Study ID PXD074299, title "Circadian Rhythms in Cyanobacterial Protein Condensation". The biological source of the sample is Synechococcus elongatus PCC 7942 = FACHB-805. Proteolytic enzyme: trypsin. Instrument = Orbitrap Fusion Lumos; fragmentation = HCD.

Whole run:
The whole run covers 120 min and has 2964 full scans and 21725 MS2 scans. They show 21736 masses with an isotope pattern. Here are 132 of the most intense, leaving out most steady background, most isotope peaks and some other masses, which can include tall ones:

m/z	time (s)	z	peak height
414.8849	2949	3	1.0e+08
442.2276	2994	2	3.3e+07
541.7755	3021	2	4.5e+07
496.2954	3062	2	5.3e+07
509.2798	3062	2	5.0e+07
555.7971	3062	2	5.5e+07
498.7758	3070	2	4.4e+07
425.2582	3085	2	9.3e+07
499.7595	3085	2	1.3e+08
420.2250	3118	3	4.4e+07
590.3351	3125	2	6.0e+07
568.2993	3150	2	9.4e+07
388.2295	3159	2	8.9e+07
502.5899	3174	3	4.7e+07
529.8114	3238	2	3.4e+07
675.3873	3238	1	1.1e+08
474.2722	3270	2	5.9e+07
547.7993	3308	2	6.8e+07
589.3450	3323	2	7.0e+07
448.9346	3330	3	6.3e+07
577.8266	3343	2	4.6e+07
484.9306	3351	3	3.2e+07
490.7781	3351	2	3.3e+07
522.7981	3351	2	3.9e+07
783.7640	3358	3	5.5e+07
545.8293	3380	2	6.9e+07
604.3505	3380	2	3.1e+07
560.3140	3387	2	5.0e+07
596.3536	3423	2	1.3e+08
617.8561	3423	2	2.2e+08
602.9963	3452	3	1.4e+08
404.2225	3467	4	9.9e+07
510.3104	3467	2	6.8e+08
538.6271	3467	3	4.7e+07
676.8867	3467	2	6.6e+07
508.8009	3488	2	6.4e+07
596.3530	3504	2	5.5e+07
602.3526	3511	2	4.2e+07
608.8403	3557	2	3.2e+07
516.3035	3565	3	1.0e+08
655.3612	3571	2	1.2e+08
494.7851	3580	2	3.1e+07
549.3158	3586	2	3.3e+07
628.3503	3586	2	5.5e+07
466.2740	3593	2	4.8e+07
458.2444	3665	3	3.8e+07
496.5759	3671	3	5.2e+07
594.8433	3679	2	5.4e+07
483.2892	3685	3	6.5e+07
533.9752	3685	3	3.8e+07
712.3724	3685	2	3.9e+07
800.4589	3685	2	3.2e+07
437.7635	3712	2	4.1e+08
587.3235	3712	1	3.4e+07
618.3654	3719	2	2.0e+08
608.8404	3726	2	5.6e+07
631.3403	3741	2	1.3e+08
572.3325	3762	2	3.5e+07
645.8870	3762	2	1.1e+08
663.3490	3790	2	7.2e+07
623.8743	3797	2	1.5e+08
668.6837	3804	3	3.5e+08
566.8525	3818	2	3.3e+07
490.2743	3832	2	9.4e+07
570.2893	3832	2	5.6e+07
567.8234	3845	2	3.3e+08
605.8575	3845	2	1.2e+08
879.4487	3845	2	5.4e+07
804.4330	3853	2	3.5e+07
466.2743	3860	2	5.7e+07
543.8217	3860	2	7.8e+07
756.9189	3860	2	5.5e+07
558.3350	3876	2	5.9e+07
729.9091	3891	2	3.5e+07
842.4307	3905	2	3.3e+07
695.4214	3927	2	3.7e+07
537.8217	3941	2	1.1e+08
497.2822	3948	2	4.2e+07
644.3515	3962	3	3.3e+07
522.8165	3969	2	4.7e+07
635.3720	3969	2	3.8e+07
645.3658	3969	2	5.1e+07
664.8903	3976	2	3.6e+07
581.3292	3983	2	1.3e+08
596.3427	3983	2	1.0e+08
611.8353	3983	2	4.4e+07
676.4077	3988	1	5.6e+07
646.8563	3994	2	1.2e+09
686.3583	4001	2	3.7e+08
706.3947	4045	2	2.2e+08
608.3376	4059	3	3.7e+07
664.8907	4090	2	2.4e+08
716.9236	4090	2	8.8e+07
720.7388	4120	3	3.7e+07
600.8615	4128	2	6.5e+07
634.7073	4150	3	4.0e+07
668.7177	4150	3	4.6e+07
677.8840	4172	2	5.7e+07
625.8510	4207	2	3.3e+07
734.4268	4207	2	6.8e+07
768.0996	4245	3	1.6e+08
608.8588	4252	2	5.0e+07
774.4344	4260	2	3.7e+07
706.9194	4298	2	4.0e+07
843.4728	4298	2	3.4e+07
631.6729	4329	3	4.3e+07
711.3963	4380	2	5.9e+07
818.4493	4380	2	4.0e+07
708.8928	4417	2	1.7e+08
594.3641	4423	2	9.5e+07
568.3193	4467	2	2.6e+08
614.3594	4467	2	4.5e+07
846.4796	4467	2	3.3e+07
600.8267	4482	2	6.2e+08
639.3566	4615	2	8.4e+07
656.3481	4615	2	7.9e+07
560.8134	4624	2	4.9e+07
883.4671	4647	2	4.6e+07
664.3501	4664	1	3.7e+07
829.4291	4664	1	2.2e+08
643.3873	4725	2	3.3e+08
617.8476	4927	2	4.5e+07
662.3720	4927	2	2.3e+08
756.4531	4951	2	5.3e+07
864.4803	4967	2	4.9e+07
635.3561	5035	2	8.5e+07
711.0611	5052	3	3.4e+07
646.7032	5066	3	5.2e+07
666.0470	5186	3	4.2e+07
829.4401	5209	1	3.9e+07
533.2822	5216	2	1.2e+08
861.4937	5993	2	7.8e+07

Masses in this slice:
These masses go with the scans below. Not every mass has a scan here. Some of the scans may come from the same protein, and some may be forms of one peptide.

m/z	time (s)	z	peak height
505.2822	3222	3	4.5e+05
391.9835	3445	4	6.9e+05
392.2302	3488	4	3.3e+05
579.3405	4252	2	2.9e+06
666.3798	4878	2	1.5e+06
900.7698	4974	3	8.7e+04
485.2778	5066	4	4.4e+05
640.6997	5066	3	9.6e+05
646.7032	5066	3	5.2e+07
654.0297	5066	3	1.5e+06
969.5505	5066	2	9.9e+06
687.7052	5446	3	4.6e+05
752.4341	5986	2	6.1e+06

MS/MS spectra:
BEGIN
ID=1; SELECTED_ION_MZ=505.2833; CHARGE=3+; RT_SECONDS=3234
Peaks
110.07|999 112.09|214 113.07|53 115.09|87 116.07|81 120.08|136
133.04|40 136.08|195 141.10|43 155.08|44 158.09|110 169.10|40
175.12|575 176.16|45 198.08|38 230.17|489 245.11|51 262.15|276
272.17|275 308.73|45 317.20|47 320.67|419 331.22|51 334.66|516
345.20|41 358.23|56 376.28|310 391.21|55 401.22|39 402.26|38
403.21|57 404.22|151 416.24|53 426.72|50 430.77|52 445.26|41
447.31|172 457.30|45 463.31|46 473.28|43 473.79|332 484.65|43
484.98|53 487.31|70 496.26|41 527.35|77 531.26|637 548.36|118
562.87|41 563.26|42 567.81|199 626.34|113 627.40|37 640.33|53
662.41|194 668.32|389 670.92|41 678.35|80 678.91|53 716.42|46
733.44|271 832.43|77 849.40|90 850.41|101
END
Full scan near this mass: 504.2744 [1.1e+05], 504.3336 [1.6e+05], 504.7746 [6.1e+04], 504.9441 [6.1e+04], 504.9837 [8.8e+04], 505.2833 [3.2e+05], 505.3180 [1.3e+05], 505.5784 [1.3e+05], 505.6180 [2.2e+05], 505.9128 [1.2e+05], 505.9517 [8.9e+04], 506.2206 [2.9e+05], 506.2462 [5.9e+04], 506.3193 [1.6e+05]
Labelled peaks:
y1 +K[TMT6plex] 376.28
y2 +A 447.31
y3 +T 548.36
y4 +N 662.41
y5 +A 733.44
b2 +[TMT6plex]-GE 416.24
b3 +D 531.26
b4 +H 668.32
b4^2 334.66
b5^2 +I 391.21
b6^2 +A 426.72
y5-17 716.42
a4 640.33
imm H 110.07
whole tag 230.17
Likeliest peptide: [TMT6plex]-GEDHIANTAK[TMT6plex]
Conf.: firm, 99%
Protein: Glutamate--tRNA ligase (gltX, Q8L1E5)

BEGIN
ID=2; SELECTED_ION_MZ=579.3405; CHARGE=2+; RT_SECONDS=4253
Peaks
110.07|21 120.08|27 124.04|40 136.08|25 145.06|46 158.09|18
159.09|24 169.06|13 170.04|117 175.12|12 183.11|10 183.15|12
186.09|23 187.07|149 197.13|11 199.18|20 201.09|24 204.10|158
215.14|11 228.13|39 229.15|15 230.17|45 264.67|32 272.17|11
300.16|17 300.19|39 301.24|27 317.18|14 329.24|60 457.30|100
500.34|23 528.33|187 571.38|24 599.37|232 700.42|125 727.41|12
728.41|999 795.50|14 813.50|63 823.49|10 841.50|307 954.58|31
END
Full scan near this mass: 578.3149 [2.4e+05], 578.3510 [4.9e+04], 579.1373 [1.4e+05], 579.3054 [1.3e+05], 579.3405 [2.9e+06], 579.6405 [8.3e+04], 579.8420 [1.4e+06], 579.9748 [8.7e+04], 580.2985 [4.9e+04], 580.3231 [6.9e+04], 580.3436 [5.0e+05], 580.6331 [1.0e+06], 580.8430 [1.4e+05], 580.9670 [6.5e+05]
Labelled peaks:
y2 +NA 204.10
y3 +I 317.18
b1 +[TMT6plex]-V 329.24
b2 +Q 457.30
b3 +A 528.33
b4 +A 599.37
b5 +E 728.41
b6 +I 841.50
b7 +I 954.58
y2-18 186.09
y2-17 187.07
y3-17 300.16
b6-18 823.49
a1 301.24
a3 500.34
a4 571.38
a5 700.42
a6 813.50
internal AE 201.09
internal IN 228.13
whole tag 230.17
Likeliest peptide: [TMT6plex]-VQAAEIINA
Conf.: firm, 99%
Protein: Allophycocyanin, beta subunit (apcF, O50209)

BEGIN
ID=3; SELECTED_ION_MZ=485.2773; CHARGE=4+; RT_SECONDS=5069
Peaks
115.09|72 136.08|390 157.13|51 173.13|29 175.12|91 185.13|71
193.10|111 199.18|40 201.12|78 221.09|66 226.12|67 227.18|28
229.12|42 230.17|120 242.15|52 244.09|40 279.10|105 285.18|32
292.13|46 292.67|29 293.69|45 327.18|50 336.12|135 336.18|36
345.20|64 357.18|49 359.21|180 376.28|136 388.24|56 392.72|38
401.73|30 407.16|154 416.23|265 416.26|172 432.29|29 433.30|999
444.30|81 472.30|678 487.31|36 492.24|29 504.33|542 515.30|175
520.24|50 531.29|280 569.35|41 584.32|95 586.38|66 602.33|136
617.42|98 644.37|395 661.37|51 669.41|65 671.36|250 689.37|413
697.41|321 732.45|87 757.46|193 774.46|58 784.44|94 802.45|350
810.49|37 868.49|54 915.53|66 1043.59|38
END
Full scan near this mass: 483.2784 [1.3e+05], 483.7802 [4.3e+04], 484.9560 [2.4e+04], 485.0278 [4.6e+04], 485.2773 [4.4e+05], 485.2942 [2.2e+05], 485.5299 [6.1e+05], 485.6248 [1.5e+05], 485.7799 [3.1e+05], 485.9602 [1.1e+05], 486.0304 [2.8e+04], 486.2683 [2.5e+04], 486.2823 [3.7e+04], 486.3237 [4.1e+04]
Labelled peaks:
y1 +K[TMT6plex] 376.28
y2 +G 433.30
y3 +A 504.33
y4 +L 617.42
y5 +D 732.45
b1 +[TMT6plex]-D 345.20
b2 +A 416.23
b3 +V 515.30
b4 +S 602.33
b5 +S 689.37
b6 +L 802.45
b7 +I 915.53
b9 +AG 1043.59
b4-18 584.32
b5-18 671.36
b6-18 784.44
a2 388.24
a3 487.31
a5 661.37
a6 774.46
internal IA-28 157.13
internal SL-28 173.13
internal IA 185.13
internal GY-28 193.10
internal LI-28 199.18
internal SL 201.12
internal GY 221.09
internal LI 227.18
internal DL 229.12
internal IAG 242.15
internal YD 279.10
internal AGY 292.13
internal GYD 336.12
internal DLAG 357.18
internal AGYD 407.16
imm Y 136.08
whole tag 230.17
Likeliest peptide: [TMT6plex]-DAVSSLIAGYDLAGK[TMT6plex]
Conf.: firm, 99%
Protein: Allophycocyanin, beta subunit (apcF, O50209)
Likely also present: [TMT6plex]-ELPQILDQLR (3+, m/z 485.29): y1 175.12, y3 416.26, b2 472.30, y4 531.29, b3 569.35, y5 644.37, b4 697.41, y6 757.46, b5 810.49

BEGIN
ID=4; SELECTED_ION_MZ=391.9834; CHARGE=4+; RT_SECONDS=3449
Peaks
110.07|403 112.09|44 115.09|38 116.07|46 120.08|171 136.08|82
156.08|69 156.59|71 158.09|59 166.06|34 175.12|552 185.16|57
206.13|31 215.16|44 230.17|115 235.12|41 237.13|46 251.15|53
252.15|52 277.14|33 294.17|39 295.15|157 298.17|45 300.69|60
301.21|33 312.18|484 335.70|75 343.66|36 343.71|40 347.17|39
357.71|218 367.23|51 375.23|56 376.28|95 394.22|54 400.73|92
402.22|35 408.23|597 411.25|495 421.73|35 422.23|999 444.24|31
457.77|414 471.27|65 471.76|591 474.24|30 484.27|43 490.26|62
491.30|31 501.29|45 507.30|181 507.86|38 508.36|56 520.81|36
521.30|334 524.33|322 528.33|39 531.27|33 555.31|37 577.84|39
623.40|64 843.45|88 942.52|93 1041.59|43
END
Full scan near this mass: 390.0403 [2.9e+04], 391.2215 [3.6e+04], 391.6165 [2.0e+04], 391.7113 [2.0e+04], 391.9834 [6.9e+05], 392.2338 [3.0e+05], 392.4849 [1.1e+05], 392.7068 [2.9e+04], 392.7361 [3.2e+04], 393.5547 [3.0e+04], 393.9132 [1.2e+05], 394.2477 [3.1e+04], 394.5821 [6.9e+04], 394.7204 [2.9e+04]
Labelled peaks:
y1 +R 175.12
y2 +H 312.18
y2^2 156.59
y3 +V 411.25
y3^2 206.13
y4 +L 524.33
y5 +V 623.40
b3^2 +[TMT6plex]-VRD 300.69
b4^2 +N 357.71
b5 +E 843.45
b5^2 422.23
b6 +V 942.52
b6^2 471.76
b7 +V 1041.59
b7^2 521.30
b8^2 +L 577.84
y1-17 158.09
y2-18 294.17
y2-17 295.15
y3-17 394.22
y4-17 507.30
internal VH 237.13
imm H 110.07
imm R-17 112.09
whole tag 230.17
Likeliest peptide: [TMT6plex]-VRDNEVVLVHR
Conf.: firm, 99%
Protein: DUF3386 domain-containing protein (Synpcc7942_2583, Q31K06)

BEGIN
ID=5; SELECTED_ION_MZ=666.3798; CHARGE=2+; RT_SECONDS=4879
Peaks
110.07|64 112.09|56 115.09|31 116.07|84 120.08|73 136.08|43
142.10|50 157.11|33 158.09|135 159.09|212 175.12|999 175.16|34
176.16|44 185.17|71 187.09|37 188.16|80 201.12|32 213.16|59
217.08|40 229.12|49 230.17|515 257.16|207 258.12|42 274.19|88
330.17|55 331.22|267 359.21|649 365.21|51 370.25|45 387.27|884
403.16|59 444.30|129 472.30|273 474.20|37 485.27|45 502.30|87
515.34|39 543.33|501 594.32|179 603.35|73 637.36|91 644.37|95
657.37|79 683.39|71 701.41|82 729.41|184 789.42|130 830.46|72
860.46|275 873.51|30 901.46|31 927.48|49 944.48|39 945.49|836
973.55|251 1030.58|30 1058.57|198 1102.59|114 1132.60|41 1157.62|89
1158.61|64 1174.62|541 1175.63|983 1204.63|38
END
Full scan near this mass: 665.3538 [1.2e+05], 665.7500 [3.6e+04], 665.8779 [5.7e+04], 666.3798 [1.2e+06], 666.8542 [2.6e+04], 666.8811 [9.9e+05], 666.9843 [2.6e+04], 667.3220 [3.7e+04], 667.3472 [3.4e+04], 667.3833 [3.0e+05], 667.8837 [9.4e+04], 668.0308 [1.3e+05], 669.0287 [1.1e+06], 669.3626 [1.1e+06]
Labelled peaks:
y1 +R 175.12
y2 +V 274.19
y3 +L 387.27
y4 +D 502.30
y5 +T 603.35
y6 +W 789.42
y7 +A 860.46
y8 +I 973.55
b1 +[TMT6plex]-E 359.21
b2 +I 472.30
b3 +A 543.33
b4 +W 729.41
b5 +T 830.46
b6 +D 945.49
b7 +L 1058.57
y1-18 157.11
y1-17 158.09
y2-17 257.16
y3-17 370.25
y4-17 485.27
b6-18 927.48
a1 331.22
a2 444.30
a3 515.34
a4 701.41
a7 1030.58
precursor-18^2 657.37
internal LV-28 185.17
internal DL-28 201.12
internal LV 213.16
internal TD 217.08
internal DL 229.12
internal AW 258.12
internal TDL 330.17
internal WTD 403.16
internal AWTD 474.20
imm R-17 112.09
imm W 159.09
whole tag 230.17
Likeliest peptide: [TMT6plex]-EIAWTDLVR
Conf.: firm, 99%
Protein: Glutamate--tRNA ligase (gltX, Q8L1E5)

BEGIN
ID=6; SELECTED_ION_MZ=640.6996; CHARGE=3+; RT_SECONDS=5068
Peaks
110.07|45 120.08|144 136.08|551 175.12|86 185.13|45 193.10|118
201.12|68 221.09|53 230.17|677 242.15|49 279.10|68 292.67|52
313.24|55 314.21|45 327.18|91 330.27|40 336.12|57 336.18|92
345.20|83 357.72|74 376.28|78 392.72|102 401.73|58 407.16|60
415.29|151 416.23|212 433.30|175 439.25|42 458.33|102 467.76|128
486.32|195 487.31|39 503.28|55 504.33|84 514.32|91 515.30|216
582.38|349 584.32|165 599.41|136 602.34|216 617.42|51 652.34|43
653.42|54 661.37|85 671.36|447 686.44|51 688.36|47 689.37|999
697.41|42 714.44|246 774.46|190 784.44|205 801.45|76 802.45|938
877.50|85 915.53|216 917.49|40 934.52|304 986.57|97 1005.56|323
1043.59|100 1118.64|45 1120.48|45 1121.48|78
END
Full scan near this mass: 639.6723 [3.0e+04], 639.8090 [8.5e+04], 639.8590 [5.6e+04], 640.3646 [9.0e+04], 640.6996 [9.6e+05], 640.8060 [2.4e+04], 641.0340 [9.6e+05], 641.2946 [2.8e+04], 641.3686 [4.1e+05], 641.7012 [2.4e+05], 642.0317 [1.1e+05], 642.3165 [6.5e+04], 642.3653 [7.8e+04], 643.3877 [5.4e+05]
Relative to scan 3, this peptide measures about 18.00 Da lighter. Shared peaks include that scan's b5, b6, b7, b9, y1, y2, y3 and y4. Shifted by that mass: that scan's y5 to 714.44.
Labelled peaks:
y1 +K[TMT6plex] 376.28
y2 +G 433.30
y3 +A 504.33
y4 +L 617.42
y5 +D[Dehydrated] 714.44
y5^2 357.72
y6 +Y 877.50
y6^2 439.25
y7 +G 934.52
y7^2 467.76
y8 +A 1005.56
y8^2 503.28
y9 +I 1118.64
b1 +[TMT6plex]-D 345.20
b2 +A 416.23
b3 +V 515.30
b4 +S 602.34
b5 +S 689.37
b6 +L 802.45
b7 +I 915.53
b8 +A 986.57
b9 +G 1043.59
y2-18 415.29
y3-18 486.32
y4-18 599.41
y5-17 697.41
y7-17 917.49
b4-18 584.32
b5-18 671.36
b6-18 784.44
a3 487.31
a5 661.37
a6 774.46
internal IA 185.13
internal GY-28 193.10
internal SL 201.12
internal GY 221.09
internal IAG 242.15
internal SLI 314.21
imm Y 136.08
whole tag 230.17
Likeliest peptide: [TMT6plex]-DAVSSLIAGYD[Dehydrated]LAGK[TMT6plex]
Conf.: good, 85%
Protein: Allophycocyanin, beta subunit (apcF, O50209)

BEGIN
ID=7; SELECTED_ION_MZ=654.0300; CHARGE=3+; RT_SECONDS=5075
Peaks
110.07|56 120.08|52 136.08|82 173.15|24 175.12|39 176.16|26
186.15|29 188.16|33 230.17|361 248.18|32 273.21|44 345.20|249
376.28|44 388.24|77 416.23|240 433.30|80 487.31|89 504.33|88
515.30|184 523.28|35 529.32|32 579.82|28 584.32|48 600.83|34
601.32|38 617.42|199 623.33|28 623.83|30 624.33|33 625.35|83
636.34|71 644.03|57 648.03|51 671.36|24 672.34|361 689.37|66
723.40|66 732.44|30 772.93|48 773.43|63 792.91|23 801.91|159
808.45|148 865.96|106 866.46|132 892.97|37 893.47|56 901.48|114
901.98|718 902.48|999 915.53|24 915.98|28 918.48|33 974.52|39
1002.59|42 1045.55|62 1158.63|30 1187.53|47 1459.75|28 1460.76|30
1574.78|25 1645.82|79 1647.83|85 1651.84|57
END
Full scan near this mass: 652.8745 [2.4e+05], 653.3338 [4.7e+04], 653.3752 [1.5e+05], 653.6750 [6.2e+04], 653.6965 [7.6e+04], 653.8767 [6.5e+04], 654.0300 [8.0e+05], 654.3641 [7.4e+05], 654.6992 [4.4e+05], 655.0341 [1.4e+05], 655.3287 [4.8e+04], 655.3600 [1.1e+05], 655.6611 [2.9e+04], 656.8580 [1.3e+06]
Relative to scan 3, the neutral mass is about 21.99 Da heavier. The peaks in common include scan 3's b2, b3, b5, b7, y1, y2, y3 and y4.
Labelled peaks:
y1 +K[TMT6plex] 376.28
y2 +G 433.30
y3 +A 504.33
y4 +L 617.42
y7 +GYD[Cation:Na] 974.52
y8 +A 1045.55
y8^2 523.28
y9 +I 1158.63
y9^2 579.82
y12^2 +SSL 723.40
y13^2 +V 772.93
y14^2 +A 808.45
b1 +[TMT6plex]-D 345.20
b2 +A 416.23
b3 +V 515.30
b5 +SS 689.37
b7 +LI 915.53
b4-18 584.32
b5-18 671.36
a2 388.24
a3 487.31
precursor-18^3 648.03
imm Y 136.08
whole tag 230.17
y13^2 iso1 773.43
Likeliest peptide: [TMT6plex]-DAVSSLIAGYDLAGK[TMT6plex] with a sodium ion in place of a proton (+21.982 Da); the site is not settled
Conf.: good, 90%
Protein: Allophycocyanin, beta subunit (apcF, O50209)

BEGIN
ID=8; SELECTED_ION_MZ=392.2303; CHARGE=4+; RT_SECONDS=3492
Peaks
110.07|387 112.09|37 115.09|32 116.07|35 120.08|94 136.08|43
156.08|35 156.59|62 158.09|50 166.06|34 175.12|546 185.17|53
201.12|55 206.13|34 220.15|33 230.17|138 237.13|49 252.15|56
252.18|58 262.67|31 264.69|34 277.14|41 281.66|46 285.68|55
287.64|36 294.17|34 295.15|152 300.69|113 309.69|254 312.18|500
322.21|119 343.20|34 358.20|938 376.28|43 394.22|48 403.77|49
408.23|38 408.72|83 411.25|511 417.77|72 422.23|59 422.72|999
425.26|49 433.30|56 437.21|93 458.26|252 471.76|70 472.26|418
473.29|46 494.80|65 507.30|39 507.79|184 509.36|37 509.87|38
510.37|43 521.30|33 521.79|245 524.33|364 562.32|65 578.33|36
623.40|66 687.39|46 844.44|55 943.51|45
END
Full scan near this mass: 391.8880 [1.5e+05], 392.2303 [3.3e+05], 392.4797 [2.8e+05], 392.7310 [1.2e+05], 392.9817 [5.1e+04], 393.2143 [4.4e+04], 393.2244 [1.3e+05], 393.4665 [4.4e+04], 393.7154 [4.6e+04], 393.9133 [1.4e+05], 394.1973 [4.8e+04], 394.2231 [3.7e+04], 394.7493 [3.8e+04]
Relative to scan 4, this peptide measures about 0.99 Da heavier. The peaks in common include that scan's b3^2, y1, y2, y2^2, y3, y3^2, y4 and y5. Shifted by that mass, divided by the ion's charge: that scan's b4^2 to 358.20, b5 to 844.44, b5^2 to 422.72, b6 to 943.51, b6^2 to 472.26.
Labelled peaks:
y1 +R 175.12
y2 +H 312.18
y2^2 156.59
y3 +V 411.25
y3^2 206.13
y4 +L 524.33
y4^2 262.67
y5 +V 623.40
b3^2 +[TMT6plex]-VRD 300.69
b4^2 +N[Deamidated] 358.20
b5 +E 844.44
b5^2 422.72
b6 +V 943.51
b6^2 472.26
b7^2 +V 521.79
b8^2 +L 578.33
y1-17 158.09
y2-18 294.17
y2-17 295.15
y3-17 394.22
y4-17 507.30
b10-18^2 687.39
internal VH 237.13
imm H 110.07
imm R-17 112.09
whole tag 230.17
Likeliest peptide: [TMT6plex]-VRDN[Deamidated]EVVLVHR
Conf.: firm, 98%
Protein: DUF3386 domain-containing protein (Synpcc7942_2583, Q31K06)

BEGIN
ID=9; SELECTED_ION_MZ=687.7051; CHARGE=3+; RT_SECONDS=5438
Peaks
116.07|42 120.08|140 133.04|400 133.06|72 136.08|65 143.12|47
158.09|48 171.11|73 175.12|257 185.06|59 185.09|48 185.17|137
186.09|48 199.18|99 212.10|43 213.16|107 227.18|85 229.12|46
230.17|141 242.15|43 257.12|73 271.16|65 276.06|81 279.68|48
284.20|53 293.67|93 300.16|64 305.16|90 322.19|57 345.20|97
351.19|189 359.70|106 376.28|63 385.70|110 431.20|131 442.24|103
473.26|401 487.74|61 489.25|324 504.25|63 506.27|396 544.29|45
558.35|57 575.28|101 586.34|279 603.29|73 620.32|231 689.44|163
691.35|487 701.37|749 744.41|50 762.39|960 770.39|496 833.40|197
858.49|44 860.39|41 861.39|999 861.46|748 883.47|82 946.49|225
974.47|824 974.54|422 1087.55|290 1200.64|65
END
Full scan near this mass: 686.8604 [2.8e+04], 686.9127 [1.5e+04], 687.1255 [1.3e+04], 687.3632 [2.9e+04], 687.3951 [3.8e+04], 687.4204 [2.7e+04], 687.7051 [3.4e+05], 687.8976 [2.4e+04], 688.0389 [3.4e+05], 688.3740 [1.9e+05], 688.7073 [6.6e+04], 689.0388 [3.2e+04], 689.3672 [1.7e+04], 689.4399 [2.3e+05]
Labelled peaks:
y1 +R 175.12
y2 +F 322.19
y4 +PS 506.27
y5 +N 620.32
y6 +A 691.35
y7 +A 762.39
y8 +V 861.46
y9 +L 974.54
b1 +[TMT6plex]-D 345.20
b2 +Q 473.26
b3 +I 586.34
b4 +D 701.37
b5 +C[Carbamidomethyl] 861.39
y1-17 158.09
y2-17 305.16
y4-17 489.25
y5-17 603.29
a3 558.35
a5 833.40
internal VA-28 143.12
internal VA 171.11
internal PS 185.09
internal LV-28 185.17
internal AN 186.09
internal LI-28 199.18
internal NP 212.10
internal LV 213.16
internal LI 227.18
internal ID 229.12
internal QI 242.15
internal AAN 257.12
internal DC[Carbamidomethyl] 276.06
internal LVA 284.20
imm F 120.08
imm C(cam) 133.04
whole tag 230.17
Likeliest peptide: [TMT6plex]-DQIDC[Carbamidomethyl]LILVAANPSFR
Conf.: firm, 99%
Protein: Circadian clock oscillator protein KaiA (kaiA, Q79PF6)

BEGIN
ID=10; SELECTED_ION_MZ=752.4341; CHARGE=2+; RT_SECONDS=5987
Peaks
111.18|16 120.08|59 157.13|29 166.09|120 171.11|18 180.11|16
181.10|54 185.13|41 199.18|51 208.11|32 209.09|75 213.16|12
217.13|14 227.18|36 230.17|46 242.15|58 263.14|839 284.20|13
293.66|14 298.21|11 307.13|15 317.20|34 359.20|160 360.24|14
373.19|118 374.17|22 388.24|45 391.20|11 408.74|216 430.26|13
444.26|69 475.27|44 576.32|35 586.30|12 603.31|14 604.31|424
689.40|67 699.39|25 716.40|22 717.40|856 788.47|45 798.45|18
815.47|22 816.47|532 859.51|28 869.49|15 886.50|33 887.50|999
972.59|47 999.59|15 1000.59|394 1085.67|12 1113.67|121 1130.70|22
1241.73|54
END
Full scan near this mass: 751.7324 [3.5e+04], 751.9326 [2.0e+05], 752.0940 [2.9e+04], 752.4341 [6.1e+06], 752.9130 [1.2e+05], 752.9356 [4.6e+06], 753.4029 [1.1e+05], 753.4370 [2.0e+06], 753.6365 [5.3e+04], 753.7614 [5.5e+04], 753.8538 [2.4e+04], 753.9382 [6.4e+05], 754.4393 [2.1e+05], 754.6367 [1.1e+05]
Labelled peaks:
y1 +F 166.09
y2 +P 263.14
y3 +Q 391.20
b1 +[TMT6plex]-S 317.20
b2 +A 388.24
b3 +S 475.27
b4 +E 604.31
b5 +L 717.40
b6 +V 816.47
b7 +A 887.50
b8 +L 1000.59
b9 +L 1113.67
b10 +Q 1241.73
y3-18 373.19
y3-17 374.17
b4-18 586.30
b5-18 699.39
b6-18 798.45
b7-18 869.49
a2 360.24
a4 576.32
a5 689.40
a6 788.47
a7 859.51
a8 972.59
a9 1085.67
internal AL-28 157.13
internal VA 171.11
internal AL 185.13
internal LL-28 199.18
internal LV 213.16
internal LL 227.18
internal LQ 242.15
internal LVA 284.20
internal ALL 298.21
imm F 120.08
whole tag 230.17
Likeliest peptide: [TMT6plex]-SASELVALLQPF
Conf.: firm, 99%
Protein: Glutamate--tRNA ligase (gltX, Q8L1E5)

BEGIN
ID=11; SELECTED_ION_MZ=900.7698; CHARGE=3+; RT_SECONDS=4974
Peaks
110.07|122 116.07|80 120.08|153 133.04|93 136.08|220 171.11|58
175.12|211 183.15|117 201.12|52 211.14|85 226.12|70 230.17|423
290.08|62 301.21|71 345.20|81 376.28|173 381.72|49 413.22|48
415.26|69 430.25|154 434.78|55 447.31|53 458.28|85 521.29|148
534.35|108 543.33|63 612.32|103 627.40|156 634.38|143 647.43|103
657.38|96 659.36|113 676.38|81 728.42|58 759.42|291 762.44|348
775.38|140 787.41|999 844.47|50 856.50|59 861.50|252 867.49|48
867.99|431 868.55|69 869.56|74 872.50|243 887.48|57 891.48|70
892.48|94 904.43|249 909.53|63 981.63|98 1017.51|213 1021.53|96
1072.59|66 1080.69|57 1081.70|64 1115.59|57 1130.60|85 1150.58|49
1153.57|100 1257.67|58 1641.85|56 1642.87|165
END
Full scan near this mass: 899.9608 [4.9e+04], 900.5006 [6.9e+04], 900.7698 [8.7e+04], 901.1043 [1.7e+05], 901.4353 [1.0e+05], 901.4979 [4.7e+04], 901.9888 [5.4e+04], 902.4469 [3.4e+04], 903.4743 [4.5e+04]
Labelled peaks:
y1 +R 175.12
y3 +TH 413.22
y5 +AQ 612.32
y6 +Y 775.38
y7 +E 904.43
y8 +L 1017.51
y9 +L 1130.60
b2 +[TMT6plex]-YQ 521.29
b3 +L 634.38
b4 +Q 762.44
b5 +V 861.50
b6 +C[Carbamidomethyl] 1021.53
b7 +E 1150.58
imm H 110.07
imm C(cam) 133.04
imm Y 136.08
whole tag 230.17
Likeliest peptide: [TMT6plex]-YQLQVC[Carbamidomethyl]ESGEM[Oxidation]LLEYAQTHR
Conf.: firm, 99%
Protein: Circadian clock oscillator protein KaiA (kaiA, Q79PF6)

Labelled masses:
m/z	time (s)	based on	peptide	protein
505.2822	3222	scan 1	[TMT6plex]-GEDHIANTAK[TMT6plex]	gltX
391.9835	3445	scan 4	[TMT6plex]-VRDNEVVLVHR	DUF3386 domain-containing protein (Q31K06)
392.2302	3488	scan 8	[TMT6plex]-VRDN[Deamidated]EVVLVHR	DUF3386 domain-containing protein (Q31K06)
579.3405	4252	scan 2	[TMT6plex]-VQAAEIINA	apcF
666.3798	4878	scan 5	[TMT6plex]-EIAWTDLVR	gltX
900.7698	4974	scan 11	[TMT6plex]-YQLQVC[Carbamidomethyl]ESGEM[Oxidation]LLEYAQTHR	kaiA
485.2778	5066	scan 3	[TMT6plex]-DAVSSLIAGYDLAGK[TMT6plex]	apcF
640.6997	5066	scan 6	[TMT6plex]-DAVSSLIAGYD[Dehydrated]LAGK[TMT6plex]	apcF
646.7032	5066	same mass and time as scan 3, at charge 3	[TMT6plex]-DAVSSLIAGYDLAGK[TMT6plex]	apcF
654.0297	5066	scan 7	[TMT6plex]-DAVSSLIAGYDLAGK[TMT6plex], carrying a sodium ion in place of a proton (+21.982 Da) at an undetermined site	apcF
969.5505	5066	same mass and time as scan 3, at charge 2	[TMT6plex]-DAVSSLIAGYDLAGK[TMT6plex]	apcF
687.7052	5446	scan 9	[TMT6plex]-DQIDC[Carbamidomethyl]LILVAANPSFR	kaiA
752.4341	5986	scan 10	[TMT6plex]-SASELVALLQPF	gltX

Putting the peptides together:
- Scans 1, 5 and 10: 3 peptides of Glutamate--tRNA ligase (gltX, Q8L1E5). These scans cover residues 154-162, 211-220 and 328-339 of its 481 residues.
- Scans 2, 3, 6 and 7: 2 peptides of Allophycocyanin, beta subunit (apcF, O50209). These scans cover residues 3-17 and 38-46 of its 169 residues.
- Scans 9 and 11: 2 peptides of Circadian clock oscillator protein KaiA (kaiA, Q79PF6). These scans cover residues 29-64 of its 284 residues.